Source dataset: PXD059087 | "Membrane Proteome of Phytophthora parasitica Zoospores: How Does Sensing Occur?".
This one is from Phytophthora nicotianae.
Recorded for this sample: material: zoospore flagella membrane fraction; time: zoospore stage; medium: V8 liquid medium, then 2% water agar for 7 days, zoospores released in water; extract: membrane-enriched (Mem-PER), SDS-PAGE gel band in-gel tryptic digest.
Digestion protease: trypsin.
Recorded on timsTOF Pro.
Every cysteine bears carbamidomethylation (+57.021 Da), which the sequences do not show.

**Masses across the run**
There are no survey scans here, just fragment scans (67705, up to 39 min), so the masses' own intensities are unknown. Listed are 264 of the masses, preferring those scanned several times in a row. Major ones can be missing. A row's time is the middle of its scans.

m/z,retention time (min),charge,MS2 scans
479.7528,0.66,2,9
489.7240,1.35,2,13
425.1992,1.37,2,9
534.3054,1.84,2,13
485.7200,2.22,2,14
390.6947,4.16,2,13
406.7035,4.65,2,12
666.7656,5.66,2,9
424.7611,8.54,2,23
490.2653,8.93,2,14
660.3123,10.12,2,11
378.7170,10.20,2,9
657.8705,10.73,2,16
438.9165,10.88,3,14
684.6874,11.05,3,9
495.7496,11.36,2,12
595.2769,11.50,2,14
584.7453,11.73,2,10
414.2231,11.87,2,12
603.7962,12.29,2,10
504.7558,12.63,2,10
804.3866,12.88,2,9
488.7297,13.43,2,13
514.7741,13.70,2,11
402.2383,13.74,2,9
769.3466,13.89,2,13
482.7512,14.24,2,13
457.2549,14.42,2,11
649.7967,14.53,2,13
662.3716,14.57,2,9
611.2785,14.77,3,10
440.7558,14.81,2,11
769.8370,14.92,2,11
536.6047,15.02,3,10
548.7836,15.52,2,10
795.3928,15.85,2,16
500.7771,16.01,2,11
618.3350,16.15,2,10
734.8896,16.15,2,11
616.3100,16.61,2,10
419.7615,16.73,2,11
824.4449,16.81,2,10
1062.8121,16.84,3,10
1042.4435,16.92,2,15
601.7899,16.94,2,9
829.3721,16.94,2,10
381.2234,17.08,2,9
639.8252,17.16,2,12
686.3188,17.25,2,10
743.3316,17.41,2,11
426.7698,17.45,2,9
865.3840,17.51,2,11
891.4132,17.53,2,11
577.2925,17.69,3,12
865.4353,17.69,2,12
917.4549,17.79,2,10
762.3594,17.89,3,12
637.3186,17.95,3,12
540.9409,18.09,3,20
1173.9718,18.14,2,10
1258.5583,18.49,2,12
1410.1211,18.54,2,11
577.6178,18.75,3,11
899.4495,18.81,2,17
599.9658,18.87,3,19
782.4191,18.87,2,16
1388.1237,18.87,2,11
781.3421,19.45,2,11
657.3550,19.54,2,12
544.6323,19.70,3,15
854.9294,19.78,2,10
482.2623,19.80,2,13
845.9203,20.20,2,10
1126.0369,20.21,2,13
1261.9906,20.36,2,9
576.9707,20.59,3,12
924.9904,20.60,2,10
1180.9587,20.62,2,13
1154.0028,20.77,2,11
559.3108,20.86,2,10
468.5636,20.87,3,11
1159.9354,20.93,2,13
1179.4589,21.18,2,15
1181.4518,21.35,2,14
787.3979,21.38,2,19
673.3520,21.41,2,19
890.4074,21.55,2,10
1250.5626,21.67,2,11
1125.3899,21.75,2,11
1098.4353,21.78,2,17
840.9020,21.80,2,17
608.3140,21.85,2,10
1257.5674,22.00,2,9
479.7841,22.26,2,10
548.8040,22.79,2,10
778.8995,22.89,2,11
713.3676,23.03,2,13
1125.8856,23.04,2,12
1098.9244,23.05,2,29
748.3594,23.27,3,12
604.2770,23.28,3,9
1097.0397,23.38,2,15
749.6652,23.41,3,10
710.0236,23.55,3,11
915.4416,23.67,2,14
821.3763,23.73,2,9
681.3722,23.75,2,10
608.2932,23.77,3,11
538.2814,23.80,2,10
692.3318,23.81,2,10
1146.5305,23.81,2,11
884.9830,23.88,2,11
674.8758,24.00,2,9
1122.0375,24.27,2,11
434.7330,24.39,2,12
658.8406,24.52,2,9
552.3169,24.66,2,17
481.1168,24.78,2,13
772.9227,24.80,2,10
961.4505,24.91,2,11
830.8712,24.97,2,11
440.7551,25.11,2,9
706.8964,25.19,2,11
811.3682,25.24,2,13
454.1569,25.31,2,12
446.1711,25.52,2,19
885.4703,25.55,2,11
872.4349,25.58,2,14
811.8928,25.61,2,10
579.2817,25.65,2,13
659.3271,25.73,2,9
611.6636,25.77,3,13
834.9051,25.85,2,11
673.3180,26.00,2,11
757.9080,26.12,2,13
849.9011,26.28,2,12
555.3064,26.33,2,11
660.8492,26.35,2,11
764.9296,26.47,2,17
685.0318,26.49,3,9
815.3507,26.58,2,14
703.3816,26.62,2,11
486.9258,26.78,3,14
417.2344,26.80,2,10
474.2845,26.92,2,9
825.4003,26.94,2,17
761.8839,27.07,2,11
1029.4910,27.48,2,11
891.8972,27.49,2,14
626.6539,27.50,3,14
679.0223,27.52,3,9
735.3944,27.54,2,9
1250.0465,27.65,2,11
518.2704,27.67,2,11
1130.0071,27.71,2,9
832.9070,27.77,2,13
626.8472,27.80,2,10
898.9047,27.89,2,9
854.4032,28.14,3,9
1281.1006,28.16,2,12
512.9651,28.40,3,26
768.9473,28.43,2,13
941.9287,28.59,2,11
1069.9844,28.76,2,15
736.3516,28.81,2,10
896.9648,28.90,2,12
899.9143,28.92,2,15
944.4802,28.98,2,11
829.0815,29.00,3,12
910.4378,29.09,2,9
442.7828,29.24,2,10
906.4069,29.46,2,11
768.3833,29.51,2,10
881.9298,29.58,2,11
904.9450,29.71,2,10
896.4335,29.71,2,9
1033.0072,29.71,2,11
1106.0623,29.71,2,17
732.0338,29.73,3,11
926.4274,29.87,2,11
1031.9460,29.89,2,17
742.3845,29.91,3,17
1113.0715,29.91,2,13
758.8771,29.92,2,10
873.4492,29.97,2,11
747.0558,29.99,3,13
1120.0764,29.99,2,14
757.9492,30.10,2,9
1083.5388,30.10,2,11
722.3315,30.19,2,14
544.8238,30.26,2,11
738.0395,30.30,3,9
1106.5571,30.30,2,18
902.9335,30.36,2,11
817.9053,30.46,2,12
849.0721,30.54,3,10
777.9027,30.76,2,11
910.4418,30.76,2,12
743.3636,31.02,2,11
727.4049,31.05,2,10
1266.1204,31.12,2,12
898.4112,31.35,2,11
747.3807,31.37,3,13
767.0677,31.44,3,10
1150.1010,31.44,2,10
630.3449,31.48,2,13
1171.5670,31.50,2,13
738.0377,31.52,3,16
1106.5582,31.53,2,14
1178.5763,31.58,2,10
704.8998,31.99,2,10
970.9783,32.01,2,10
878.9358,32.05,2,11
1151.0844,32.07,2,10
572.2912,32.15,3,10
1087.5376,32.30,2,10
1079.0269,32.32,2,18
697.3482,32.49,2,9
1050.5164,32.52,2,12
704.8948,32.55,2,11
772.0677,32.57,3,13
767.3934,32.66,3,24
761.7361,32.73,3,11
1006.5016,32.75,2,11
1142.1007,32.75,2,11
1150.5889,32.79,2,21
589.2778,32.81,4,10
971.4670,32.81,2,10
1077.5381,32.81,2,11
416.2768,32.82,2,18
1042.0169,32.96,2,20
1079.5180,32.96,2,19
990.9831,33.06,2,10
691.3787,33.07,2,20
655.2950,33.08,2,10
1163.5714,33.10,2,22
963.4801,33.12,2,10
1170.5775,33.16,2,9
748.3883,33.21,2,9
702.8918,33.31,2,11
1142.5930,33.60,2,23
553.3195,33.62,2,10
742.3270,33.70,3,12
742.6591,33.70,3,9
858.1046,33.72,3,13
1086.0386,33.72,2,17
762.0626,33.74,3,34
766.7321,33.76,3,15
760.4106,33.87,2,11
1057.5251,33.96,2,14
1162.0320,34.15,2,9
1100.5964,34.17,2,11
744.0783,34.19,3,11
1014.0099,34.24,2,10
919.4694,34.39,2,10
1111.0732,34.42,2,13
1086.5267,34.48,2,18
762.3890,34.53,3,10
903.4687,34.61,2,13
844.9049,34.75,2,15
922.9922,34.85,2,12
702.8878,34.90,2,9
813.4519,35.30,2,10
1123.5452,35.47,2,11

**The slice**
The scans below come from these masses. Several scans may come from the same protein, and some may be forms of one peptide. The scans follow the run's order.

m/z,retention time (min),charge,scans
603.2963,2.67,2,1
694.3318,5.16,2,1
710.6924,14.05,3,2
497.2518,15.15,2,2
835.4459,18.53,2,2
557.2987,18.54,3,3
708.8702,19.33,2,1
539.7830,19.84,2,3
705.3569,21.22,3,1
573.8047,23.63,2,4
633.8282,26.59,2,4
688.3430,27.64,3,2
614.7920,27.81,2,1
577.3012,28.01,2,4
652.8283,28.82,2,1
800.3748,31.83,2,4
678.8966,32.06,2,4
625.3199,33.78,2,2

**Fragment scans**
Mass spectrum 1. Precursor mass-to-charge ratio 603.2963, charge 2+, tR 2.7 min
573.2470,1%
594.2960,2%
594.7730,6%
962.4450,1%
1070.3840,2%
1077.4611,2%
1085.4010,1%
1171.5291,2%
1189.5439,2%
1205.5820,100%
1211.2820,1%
Matched peaks: 594.30 [precursor-H2O(2+)], 594.77 [precursor-NH3(2+)], 962.45 [y9], 1077.46 [y10], 1205.58 [precursor]
Peptide candidates: {"KDDNEATLGSR": "60%"}

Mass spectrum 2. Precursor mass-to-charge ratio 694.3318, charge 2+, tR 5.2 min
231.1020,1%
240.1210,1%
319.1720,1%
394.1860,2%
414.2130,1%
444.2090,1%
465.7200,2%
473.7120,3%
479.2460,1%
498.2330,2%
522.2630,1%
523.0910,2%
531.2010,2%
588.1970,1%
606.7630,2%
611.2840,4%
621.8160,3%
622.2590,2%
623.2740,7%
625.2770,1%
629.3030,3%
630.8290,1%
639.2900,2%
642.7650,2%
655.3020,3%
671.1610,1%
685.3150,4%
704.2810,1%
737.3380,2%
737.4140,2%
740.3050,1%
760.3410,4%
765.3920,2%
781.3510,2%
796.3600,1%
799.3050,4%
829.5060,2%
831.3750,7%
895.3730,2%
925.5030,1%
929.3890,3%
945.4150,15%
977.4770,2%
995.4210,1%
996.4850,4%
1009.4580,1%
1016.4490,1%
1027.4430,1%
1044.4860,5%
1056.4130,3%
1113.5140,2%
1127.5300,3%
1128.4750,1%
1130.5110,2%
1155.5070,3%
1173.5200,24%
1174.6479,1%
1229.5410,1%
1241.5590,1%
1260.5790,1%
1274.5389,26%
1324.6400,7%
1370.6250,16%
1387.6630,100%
Matched peaks: 444.21 [TEVN internal], 623.27 [y5], 760.34 [y6], 765.39 [b7], 831.38 [y7], 945.42 [y8], 977.48 [b9-H2O], 1027.44 [y9-NH3], 1044.49 [y9], 1155.51 [y10-H2O], 1173.52 [y10], 1241.56 [b11], 1387.66 [precursor]
Peptide candidates: {"LTEVNAHTEMDK": "99%"}

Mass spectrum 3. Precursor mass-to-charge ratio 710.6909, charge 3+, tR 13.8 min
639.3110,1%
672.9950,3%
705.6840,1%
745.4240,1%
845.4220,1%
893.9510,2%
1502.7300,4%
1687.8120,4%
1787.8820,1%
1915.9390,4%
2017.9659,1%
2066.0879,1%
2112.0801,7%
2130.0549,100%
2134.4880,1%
Compared with scan 2, this peptide measures about 742.40 Da heavier. Moved by the same mass: scan 2's y6 to 1502.73 (y12 here), y8 to 1687.81 (y14 here), y10 to 1915.94 (y16 here).
Matched peaks: 639.31 [y16(3+)], 673.00 [y17(3+)], 745.42 [y6], 893.95 [y15(2+)], 1502.73 [y12], 1687.81 [y14], 1915.94 [y16], 2130.05 [precursor]
Peptide candidates: {"LTEVNAHTEM[Oxidation]DKVTEQIR": "90%"}

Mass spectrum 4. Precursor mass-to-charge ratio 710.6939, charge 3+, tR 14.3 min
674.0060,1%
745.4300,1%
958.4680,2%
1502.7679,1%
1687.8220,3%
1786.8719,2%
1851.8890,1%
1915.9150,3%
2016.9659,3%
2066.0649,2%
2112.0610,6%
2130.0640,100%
Same precursor as scan 3. Shared peaks include that scan's y6, y14 and y16.
Matched peaks: 745.43 [y6], 958.47 [y16(2+)], 1687.82 [y14], 1786.87 [y15], 1915.92 [y16], 2016.97 [y17], 2130.06 [precursor]
Peptide candidates: {"LTEVNAHTEM[Oxidation]DKVTEQIR": "90%"}

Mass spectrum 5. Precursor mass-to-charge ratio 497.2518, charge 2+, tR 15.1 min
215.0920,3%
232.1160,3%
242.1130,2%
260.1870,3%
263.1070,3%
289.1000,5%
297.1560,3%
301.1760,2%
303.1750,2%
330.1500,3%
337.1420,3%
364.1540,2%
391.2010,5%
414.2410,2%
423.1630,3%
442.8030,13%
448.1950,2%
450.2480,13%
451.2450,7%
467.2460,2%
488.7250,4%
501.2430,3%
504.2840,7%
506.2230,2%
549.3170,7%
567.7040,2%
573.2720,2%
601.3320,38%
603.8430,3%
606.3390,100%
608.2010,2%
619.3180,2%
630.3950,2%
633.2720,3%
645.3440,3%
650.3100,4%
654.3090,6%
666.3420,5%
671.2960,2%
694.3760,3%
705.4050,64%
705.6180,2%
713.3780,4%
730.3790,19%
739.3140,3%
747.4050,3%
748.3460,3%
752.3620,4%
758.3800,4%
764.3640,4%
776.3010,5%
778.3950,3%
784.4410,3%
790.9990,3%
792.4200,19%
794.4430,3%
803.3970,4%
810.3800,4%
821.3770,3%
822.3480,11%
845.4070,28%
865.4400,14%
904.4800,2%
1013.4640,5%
Matched peaks: 289.10 [b3], 450.25 [y3], 549.32 [y4], 606.34 [y5], 705.41 [y6], 865.44 [y7]
Peptide candidates: {"GACVGVFQR": "99%"}

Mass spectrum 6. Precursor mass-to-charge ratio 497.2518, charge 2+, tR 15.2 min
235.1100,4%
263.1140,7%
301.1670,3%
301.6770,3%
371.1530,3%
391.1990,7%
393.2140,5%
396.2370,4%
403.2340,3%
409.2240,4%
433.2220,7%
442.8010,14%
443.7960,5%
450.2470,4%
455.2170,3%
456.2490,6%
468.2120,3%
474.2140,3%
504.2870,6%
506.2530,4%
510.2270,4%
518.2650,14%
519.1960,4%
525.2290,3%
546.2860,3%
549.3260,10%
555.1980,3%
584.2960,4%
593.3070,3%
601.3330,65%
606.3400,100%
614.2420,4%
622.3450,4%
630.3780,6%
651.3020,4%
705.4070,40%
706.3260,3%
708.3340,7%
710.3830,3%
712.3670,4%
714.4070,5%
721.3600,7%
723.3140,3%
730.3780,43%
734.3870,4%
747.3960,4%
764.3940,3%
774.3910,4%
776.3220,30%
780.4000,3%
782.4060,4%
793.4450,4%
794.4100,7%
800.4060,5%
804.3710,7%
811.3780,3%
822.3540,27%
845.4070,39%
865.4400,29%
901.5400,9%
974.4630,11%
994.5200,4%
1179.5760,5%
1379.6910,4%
Same precursor as scan 5 and at about the same time. The peaks in common include scan 5's y3, y5, y6 and y7.
Matched peaks: 403.23 [VGVF internal], 433.22 [y7(2+)], 450.25 [y3], 606.34 [y5], 705.41 [y6], 865.44 [y7]
Peptide candidates: {"GACVGVFQR": "95%"}

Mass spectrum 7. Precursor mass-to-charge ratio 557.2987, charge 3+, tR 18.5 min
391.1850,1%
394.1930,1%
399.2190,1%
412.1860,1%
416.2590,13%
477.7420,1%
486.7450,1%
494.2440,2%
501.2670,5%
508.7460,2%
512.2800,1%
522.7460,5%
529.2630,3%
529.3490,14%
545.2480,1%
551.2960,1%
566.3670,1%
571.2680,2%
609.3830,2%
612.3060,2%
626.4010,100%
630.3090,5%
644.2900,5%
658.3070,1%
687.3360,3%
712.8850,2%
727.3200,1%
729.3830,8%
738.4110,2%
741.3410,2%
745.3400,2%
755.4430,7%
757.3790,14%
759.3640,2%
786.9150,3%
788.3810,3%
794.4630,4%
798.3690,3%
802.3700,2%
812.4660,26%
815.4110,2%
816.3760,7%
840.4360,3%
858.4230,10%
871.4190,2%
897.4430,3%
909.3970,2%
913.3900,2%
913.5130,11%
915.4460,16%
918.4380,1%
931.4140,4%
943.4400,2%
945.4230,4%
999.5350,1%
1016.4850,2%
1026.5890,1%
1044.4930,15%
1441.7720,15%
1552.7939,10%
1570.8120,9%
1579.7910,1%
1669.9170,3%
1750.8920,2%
Matched peaks: 416.26 [y3], 501.27 [a5], 522.75 [b10(2+)], 529.26 [b5], 529.35 [y4], 551.30 [precursor-H2O(3+)], 571.27 [b11(2+)], 626.40 [y5], 644.29 [b6], 729.38 [a7], 738.41 [y6-NH3], 755.44 [y6], 757.38 [b7], 812.47 [y7], 858.42 [b8], 897.44 [b9-H2O], 913.51 [y8], 915.45 [b9], 1026.59 [y9], 1044.49 [b10], 1441.77 [y13], 1552.79 [y14-H2O], 1570.81 [y14]
Peptide candidates: {"VEGKDDITGEPLIQR": "99%"}

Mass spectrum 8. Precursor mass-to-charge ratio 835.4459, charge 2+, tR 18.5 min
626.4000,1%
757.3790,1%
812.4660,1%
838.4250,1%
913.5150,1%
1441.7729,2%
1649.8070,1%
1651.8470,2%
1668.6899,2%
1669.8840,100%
The same neutral mass as scan 7, at another charge and at about the same time. Shared peaks include that scan's b7, y5, y7, y8 and y13.
Matched peaks: 626.40 [y5], 757.38 [b7], 812.47 [y7], 913.52 [y8], 1441.77 [y13], 1669.88 [precursor]
Peptide candidates: {"VEGKDDITGEPLIQR": "90%"}

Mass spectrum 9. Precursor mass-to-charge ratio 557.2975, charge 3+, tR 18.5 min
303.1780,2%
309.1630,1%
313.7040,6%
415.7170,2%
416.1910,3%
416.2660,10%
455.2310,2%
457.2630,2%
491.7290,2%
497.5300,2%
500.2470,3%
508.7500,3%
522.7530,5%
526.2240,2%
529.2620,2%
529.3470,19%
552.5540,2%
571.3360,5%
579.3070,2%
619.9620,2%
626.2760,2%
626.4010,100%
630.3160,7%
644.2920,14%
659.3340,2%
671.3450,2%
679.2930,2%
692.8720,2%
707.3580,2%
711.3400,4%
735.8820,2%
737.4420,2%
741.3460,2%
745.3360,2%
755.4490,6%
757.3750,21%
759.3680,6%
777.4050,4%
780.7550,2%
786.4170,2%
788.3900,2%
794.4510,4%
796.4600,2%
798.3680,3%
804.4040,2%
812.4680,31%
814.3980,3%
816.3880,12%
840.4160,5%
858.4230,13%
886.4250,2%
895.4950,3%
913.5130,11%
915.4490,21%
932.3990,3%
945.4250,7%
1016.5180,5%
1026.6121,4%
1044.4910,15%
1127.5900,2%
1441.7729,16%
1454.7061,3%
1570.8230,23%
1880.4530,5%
The same precursor as scan 7 and at about the same time. The peaks in common include that scan's y4, y5, y6, y7, y8, y9, y13 and y14.
Matched peaks: 303.18 [y2], 313.70 [y5(2+)], 416.27 [y3], 457.26 [y8(2+)], 522.75 [b10(2+)], 529.26 [b5], 529.35 [y4], 626.28 [b6-H2O], 626.40 [y5], 644.29 [b6], 692.87 [y12(2+)], 737.44 [y6-H2O], 755.45 [y6], 757.38 [b7], 777.41 [y14-NH3(2+)], 794.45 [y7-H2O], 812.47 [y7], 840.42 [b8-H2O], 858.42 [b8], 895.50 [y8-H2O], 913.51 [y8], 915.45 [b9], 1026.61 [y9], 1044.49 [b10], 1441.77 [y13], 1570.82 [y14]
Peptide candidates: {"VEGKDDITGEPLIQR": "99%"}

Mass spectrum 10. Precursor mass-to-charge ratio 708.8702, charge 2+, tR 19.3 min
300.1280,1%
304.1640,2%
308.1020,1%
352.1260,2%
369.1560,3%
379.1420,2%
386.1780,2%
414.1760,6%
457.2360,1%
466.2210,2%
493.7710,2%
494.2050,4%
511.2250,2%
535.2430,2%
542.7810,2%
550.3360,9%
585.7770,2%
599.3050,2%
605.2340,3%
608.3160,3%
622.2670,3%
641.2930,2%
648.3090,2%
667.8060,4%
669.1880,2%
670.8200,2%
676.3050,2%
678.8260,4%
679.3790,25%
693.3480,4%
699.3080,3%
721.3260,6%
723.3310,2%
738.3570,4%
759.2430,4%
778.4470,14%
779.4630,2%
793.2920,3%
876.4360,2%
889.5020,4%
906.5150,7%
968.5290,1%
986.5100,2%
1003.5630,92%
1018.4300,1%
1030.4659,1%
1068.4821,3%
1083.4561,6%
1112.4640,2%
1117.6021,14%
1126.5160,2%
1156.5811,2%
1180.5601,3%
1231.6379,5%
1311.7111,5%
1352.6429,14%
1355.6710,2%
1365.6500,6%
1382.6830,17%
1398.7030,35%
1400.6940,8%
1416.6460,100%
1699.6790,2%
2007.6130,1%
Matched peaks: 300.13 [b3], 386.18 [a4], 414.18 [b4], 493.77 [y8-NH3(2+)], 494.21 [b5-NH3], 511.23 [b5], 550.34 [y4], 622.27 [b6-NH3], 679.38 [y5], 721.33 [b7-NH3], 738.36 [b7], 778.45 [y6], 906.52 [y7], 1003.56 [y8], 1030.47 [b9], 1117.60 [y9], 1126.52 [b10-NH3], 1231.64 [y10]
Peptide candidates: {"ANNNPQVEYIVR": "99%"}

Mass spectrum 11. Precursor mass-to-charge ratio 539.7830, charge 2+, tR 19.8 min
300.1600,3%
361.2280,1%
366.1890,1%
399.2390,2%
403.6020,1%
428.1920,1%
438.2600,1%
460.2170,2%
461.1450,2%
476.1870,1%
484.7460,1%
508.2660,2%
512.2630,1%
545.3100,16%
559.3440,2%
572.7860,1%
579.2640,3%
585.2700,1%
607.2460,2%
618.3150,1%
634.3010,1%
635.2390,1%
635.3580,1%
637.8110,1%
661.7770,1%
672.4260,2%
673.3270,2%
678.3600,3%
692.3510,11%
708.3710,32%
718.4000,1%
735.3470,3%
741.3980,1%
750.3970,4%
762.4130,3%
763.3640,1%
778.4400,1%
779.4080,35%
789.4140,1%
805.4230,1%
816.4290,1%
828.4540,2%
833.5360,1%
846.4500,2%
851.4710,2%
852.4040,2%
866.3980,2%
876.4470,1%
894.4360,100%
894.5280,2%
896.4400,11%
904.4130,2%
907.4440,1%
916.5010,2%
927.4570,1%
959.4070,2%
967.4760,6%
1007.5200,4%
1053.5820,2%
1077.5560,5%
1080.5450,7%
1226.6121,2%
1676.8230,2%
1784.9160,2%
Matched peaks: 300.16 [b3], 399.24 [y3-NH3], 545.31 [y4], 708.37 [y5], 779.41 [y6], 894.44 [y7], 1007.52 [y8]
Peptide candidates: {"ALDAYEQLR": "99%"}

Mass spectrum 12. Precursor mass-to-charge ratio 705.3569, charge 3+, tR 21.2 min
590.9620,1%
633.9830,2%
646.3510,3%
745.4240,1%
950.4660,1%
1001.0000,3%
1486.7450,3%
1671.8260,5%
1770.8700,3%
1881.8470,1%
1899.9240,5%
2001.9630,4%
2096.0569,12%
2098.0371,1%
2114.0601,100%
Compared with scan 3, the neutral mass is about 16.00 Da lighter. The peaks in common include scan 3's y6. Shifted by that mass, divided by the ion's charge: that scan's y12 to 1486.75, y14 to 1671.83, y16 to 1899.92, y16(3+) to 633.98.
Matched peaks: 633.98 [y16(3+)], 646.35 [y5], 745.42 [y6], 950.47 [y16(2+)], 1001.00 [y17(2+)], 1486.75 [y12], 1671.83 [y14], 1770.87 [y15], 1899.92 [y16], 2114.06 [precursor]
Peptide candidates: {"LTEVNAHTEMDKVTEQIR": "90%"}

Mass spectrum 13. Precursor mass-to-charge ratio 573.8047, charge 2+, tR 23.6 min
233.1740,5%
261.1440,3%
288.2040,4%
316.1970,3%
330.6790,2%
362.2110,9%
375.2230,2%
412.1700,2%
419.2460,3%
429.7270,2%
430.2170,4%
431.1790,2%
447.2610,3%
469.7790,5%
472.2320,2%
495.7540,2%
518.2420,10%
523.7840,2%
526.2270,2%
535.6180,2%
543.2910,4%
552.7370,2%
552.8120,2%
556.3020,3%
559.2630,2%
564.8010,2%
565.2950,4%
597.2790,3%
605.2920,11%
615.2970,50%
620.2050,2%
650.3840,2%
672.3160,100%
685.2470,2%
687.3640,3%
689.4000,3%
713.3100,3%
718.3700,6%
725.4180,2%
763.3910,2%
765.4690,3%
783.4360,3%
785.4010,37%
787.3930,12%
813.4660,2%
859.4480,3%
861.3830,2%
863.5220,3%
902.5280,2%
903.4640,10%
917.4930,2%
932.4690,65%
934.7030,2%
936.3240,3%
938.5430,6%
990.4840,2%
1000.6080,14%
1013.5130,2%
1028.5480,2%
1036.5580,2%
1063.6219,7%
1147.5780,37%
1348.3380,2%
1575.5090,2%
Matched peaks: 362.21 [b3], 412.17 [PPGC internal], 518.24 [y5], 564.80 [precursor-H2O(2+)], 565.30 [precursor-NH3(2+)], 615.30 [y6], 672.32 [y7], 783.44 [b8], 785.40 [y8], 932.47 [y9]
Peptide candidates: {"TIFIGPPGCGK": "99%"}

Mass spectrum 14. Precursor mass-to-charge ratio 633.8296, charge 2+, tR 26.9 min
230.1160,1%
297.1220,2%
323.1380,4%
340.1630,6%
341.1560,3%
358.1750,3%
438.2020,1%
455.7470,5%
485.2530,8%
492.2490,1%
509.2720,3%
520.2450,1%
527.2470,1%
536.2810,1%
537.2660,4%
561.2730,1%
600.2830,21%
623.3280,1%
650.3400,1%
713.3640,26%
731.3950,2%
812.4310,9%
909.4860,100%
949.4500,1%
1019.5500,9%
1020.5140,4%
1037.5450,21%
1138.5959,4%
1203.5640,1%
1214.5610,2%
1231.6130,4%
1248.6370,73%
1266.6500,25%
Matched peaks: 230.12 [b2], 340.16 [b3-H2O], 358.18 [b3], 438.20 [b4-NH3], 485.25 [y3], 536.28 [b5-H2O], 537.27 [b5-NH3], 600.28 [y4], 713.36 [y5], 812.43 [y6], 909.49 [y7], 1020.51 [y8-NH3], 1037.55 [y8], 1138.60 [y9], 1266.65 [precursor]
Peptide candidates: {"QTQPVIDFYR": "99%"}

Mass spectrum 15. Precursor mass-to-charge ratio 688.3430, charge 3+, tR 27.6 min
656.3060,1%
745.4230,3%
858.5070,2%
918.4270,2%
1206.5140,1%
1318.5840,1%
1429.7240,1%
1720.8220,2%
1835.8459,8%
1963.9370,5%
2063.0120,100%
Matched peaks: 745.42 [y7], 858.51 [y8], 918.43 [y15(2+)], 1318.58 [b10], 1720.82 [y14], 1835.85 [y15], 1963.94 [y16], 2063.01 [precursor]
Peptide candidates: {"VKDEYCLCHLATGDILR": "90%"}

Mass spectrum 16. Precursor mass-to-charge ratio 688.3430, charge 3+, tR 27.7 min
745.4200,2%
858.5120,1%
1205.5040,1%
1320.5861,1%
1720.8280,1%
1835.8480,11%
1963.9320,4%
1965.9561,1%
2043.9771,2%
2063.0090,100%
Same precursor as scan 15 and at about the same time. Recurring here: scan 15's y7, y8, y14, y15 and y16.
Matched peaks: 745.42 [y7], 858.51 [y8], 1205.50 [b9], 1720.83 [y14], 1835.85 [y15], 1963.93 [y16], 2063.01 [precursor]
Peptide candidates: {"VKDEYCLCHLATGDILR": "90%"}

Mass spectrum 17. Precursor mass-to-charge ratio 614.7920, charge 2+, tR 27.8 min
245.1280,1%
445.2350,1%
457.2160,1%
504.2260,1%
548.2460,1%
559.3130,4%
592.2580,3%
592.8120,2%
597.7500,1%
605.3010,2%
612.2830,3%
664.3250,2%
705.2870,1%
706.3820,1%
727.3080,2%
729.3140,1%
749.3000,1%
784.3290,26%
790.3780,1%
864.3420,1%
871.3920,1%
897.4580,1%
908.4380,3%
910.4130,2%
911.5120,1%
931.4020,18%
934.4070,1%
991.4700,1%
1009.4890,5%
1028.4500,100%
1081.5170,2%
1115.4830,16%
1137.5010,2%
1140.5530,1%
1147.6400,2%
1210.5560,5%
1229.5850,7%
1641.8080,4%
Matched peaks: 245.13 [PF internal], 612.28 [y5], 727.31 [y6], 784.33 [y7], 931.40 [y8], 1028.45 [y9], 1115.48 [y10]
Peptide candidates: {"LSPFGDTFGCK": "99%"}

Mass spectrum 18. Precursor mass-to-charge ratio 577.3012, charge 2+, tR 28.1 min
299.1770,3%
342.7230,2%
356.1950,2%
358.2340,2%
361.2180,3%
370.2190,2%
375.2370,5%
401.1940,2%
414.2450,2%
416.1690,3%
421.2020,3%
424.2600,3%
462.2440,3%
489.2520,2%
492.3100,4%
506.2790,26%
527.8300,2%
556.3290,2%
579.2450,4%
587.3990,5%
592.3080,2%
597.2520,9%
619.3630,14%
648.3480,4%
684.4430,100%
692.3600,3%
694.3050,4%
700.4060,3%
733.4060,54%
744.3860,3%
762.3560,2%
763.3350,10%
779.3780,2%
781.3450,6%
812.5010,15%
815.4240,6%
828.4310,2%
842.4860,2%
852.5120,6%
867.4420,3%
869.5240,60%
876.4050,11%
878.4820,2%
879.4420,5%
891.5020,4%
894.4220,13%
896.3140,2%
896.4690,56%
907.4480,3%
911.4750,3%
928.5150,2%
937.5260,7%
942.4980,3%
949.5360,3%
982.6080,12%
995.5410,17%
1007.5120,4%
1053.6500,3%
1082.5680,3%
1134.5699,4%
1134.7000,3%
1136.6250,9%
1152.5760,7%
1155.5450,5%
Matched peaks: 375.24 [y3], 489.25 [y4-NH3], 506.28 [y4], 619.36 [y5], 733.41 [y6], 762.36 [b7-NH3], 779.38 [b7], 879.44 [y7-NH3], 896.47 [y7], 995.54 [y8], 1082.57 [y9]
Peptide candidates: {"ASVYNLMISR": "90%"}
Probably co-isolated: VAIGQPIISVR (2+, m/z 576.86): 684.44 [y6], 812.50 [y7], 869.52 [y8], 982.61 [y9], 1053.65 [y10]

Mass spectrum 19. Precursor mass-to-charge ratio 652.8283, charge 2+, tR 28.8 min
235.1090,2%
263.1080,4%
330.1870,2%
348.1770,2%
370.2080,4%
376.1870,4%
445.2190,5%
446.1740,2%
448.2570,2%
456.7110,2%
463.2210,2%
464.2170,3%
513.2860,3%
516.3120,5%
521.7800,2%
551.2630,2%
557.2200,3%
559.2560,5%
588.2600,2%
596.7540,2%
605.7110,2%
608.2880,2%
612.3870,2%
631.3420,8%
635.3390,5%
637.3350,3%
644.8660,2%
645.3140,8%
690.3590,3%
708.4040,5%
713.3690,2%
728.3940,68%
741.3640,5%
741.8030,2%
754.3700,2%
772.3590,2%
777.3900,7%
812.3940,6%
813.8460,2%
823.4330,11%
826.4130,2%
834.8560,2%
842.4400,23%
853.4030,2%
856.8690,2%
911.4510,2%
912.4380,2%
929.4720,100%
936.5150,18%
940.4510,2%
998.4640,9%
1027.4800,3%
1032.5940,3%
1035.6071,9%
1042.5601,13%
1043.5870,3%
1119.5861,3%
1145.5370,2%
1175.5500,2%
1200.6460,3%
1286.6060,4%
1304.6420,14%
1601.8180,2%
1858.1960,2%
Matched peaks: 235.11 [a2], 376.19 [b3], 463.22 [b4], 516.31 [y4], 521.78 [y9(2+)], 559.26 [b5-H2O], 631.34 [y5], 728.39 [y6], 842.44 [y7], 911.45 [y8-H2O], 912.44 [y8-NH3], 929.47 [y8], 1042.56 [y9], 1304.64 [precursor]
Peptide candidates: {"DFISNPDLVER": "99%"}

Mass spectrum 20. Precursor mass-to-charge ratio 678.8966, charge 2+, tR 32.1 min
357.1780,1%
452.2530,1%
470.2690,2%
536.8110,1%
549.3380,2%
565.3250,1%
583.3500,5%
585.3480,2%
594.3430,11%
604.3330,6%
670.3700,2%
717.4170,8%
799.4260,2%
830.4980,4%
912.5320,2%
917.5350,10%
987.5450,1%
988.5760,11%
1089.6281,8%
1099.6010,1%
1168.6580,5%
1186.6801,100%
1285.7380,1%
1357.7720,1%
Matched peaks: 357.18 [PTAS internal], 536.81 [y10-NH3(2+)], 583.35 [PTASLL internal], 604.33 [y5], 670.37 [precursor-NH3(2+)], 717.42 [y6], 830.50 [y7], 917.54 [y8], 988.58 [y9], 1089.63 [y10], 1168.66 [y11-H2O], 1186.68 [y11], 1285.74 [y12]
Peptide candidates: {"AVPTASLLSELQK": "99%"}

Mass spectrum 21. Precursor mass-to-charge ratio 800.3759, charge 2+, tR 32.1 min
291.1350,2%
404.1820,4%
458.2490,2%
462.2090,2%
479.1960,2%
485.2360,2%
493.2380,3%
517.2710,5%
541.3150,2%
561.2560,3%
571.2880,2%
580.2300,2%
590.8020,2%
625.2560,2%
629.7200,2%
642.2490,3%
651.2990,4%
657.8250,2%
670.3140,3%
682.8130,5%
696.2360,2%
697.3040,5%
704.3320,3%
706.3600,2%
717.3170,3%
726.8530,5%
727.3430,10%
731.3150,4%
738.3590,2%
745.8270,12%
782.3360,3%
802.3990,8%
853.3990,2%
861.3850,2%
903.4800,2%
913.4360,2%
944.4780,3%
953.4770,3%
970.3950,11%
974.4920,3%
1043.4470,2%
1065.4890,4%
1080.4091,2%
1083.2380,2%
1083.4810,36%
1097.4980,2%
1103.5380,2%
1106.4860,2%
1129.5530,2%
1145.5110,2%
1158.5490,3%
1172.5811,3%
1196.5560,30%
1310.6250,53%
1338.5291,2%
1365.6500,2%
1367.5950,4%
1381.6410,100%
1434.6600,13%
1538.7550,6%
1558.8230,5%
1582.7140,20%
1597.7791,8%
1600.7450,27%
Matched peaks: 404.18 [y4], 479.20 [b4], 517.27 [y5], 682.81 [b13-NH3(2+)], 697.30 [b6], 726.85 [b14(2+)], 802.40 [y8], 970.40 [b9], 974.49 [y10], 1065.49 [b10-H2O], 1083.48 [b10], 1103.54 [y11-H2O], 1196.56 [b11], 1310.63 [b12], 1381.64 [b13], 1434.66 [b14-H2O]
Peptide candidates: {"DHPEFATDGLLNAAE": "99%"}

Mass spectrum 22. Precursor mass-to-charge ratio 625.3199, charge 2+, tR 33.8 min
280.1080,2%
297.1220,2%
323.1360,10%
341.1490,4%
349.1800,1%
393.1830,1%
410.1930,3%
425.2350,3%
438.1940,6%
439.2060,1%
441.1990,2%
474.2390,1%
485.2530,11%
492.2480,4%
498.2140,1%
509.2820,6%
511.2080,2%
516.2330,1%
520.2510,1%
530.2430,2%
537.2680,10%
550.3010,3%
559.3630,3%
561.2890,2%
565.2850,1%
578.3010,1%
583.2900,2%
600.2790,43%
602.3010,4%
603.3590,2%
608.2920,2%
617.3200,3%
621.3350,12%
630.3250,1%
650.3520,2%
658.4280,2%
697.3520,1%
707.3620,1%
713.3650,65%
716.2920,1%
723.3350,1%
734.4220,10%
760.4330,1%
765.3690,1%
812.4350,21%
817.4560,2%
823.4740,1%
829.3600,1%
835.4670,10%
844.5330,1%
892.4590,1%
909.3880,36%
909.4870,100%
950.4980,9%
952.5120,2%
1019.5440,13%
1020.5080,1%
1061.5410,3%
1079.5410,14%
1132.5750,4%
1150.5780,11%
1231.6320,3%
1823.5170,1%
Relative to scan 14, the neutral mass is about 17.02 Da lighter. The peaks in common include scan 14's y3, y4, y5, y6 and y7. Shifted by that mass: that scan's b3 to 341.15.
Matched peaks: 323.14 [b3-H2O], 341.15 [b3], 485.25 [y3], 537.27 [b5], 561.29 [y9-NH3(2+)], 600.28 [y4], 650.35 [b6], 713.37 [y5], 812.44 [y6], 892.46 [y7-NH3], 909.49 [y7], 1019.54 [y8-H2O]
Peptide candidates: {"[Gln->pyro-Glu]-QTQPVIDFYR": "99%"}
Probably co-isolated: VAEDTLADFLR (2+, m/z 625.32): 516.23 [b5], 550.30 [y4], 621.34 [y5], 734.42 [y6], 835.47 [y7], 950.50 [y8], 1079.54 [y9], 1150.58 [y10]

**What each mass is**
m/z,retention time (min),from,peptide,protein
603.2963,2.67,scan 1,KDDNEATLGSR (uncertain),"DNA 3'-5' helicase (A0A0W8C0N4), if the peptide is right"
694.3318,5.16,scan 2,LTEVNAHTEMDK,DNA 3'-5' helicase (A0A0W8C0N4)
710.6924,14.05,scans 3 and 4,LTEVNAHTEM[Oxidation]DKVTEQIR,DNA 3'-5' helicase (A0A0W8C0N4)
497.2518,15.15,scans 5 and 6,GACVGVFQR,Tetratricopeptide repeat protein 26 (A0A0W8C5N9)
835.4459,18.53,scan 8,VEGKDDITGEPLIQR,DNA 3'-5' helicase (A0A0W8C0N4)
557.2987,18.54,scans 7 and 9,VEGKDDITGEPLIQR,DNA 3'-5' helicase (A0A0W8C0N4)
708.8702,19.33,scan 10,ANNNPQVEYIVR,Tetratricopeptide repeat protein 26 (A0A0W8C5N9)
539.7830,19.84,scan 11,ALDAYEQLR,Tetratricopeptide repeat protein 26 (A0A0W8C5N9)
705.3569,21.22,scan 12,LTEVNAHTEMDKVTEQIR,DNA 3'-5' helicase (A0A0W8C0N4)
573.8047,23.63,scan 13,TIFIGPPGCGK,DNA 3'-5' helicase (A0A0W8C0N4)
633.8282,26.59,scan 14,QTQPVIDFYR,DNA 3'-5' helicase (A0A0W8C0N4)
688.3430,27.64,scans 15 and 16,VKDEYCLCHLATGDILR,DNA 3'-5' helicase (A0A0W8C0N4)
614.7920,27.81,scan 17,LSPFGDTFGCK,12-oxophytodienoate reductase 1 (A0A0W8CBJ7)
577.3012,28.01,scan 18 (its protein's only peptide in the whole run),ASVYNLMISR,DDE Tnp4 domain-containing protein (A0A0W8DAA6) (rests on one peptide)
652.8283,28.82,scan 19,DFISNPDLVER,12-oxophytodienoate reductase 1 (A0A0W8CBJ7)
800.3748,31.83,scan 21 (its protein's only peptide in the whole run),DHPEFATDGLLNAAE,non-specific serine/threonine protein kinase (A0A0W8D285) (rests on one peptide)
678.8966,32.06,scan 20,AVPTASLLSELQK,DNA 3'-5' helicase (A0A0W8C0N4)
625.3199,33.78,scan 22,[Gln->pyro-Glu]-QTQPVIDFYR,DNA 3'-5' helicase (A0A0W8C0N4)

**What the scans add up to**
- Scans 2, 3, 4, 7, 8, 9, 12, 13, 14, 15, 16, 20 and 22: 7 peptides of DNA 3'-5' helicase (AM587_10010962, A0A0W8C0N4). These scans cover residues 1265-1277, 1289-1299, 1306-1322, 1432-1446, 1464-1473 and 1478-1495 of its 1501 residues. Scan 1 may belong here too.
- Scans 5, 6, 10 and 11: 3 peptides of Tetratricopeptide repeat protein 26 (AM587_10014255, A0A0W8C5N9). These scans cover residues 85-93, 508-516 and 536-547 of its 560 residues.
- Scans 17 and 19: 2 peptides of 12-oxophytodienoate reductase 1 (AM587_10006974, A0A0W8CBJ7). These scans cover residues 244-254 and 337-347 of its 396 residues.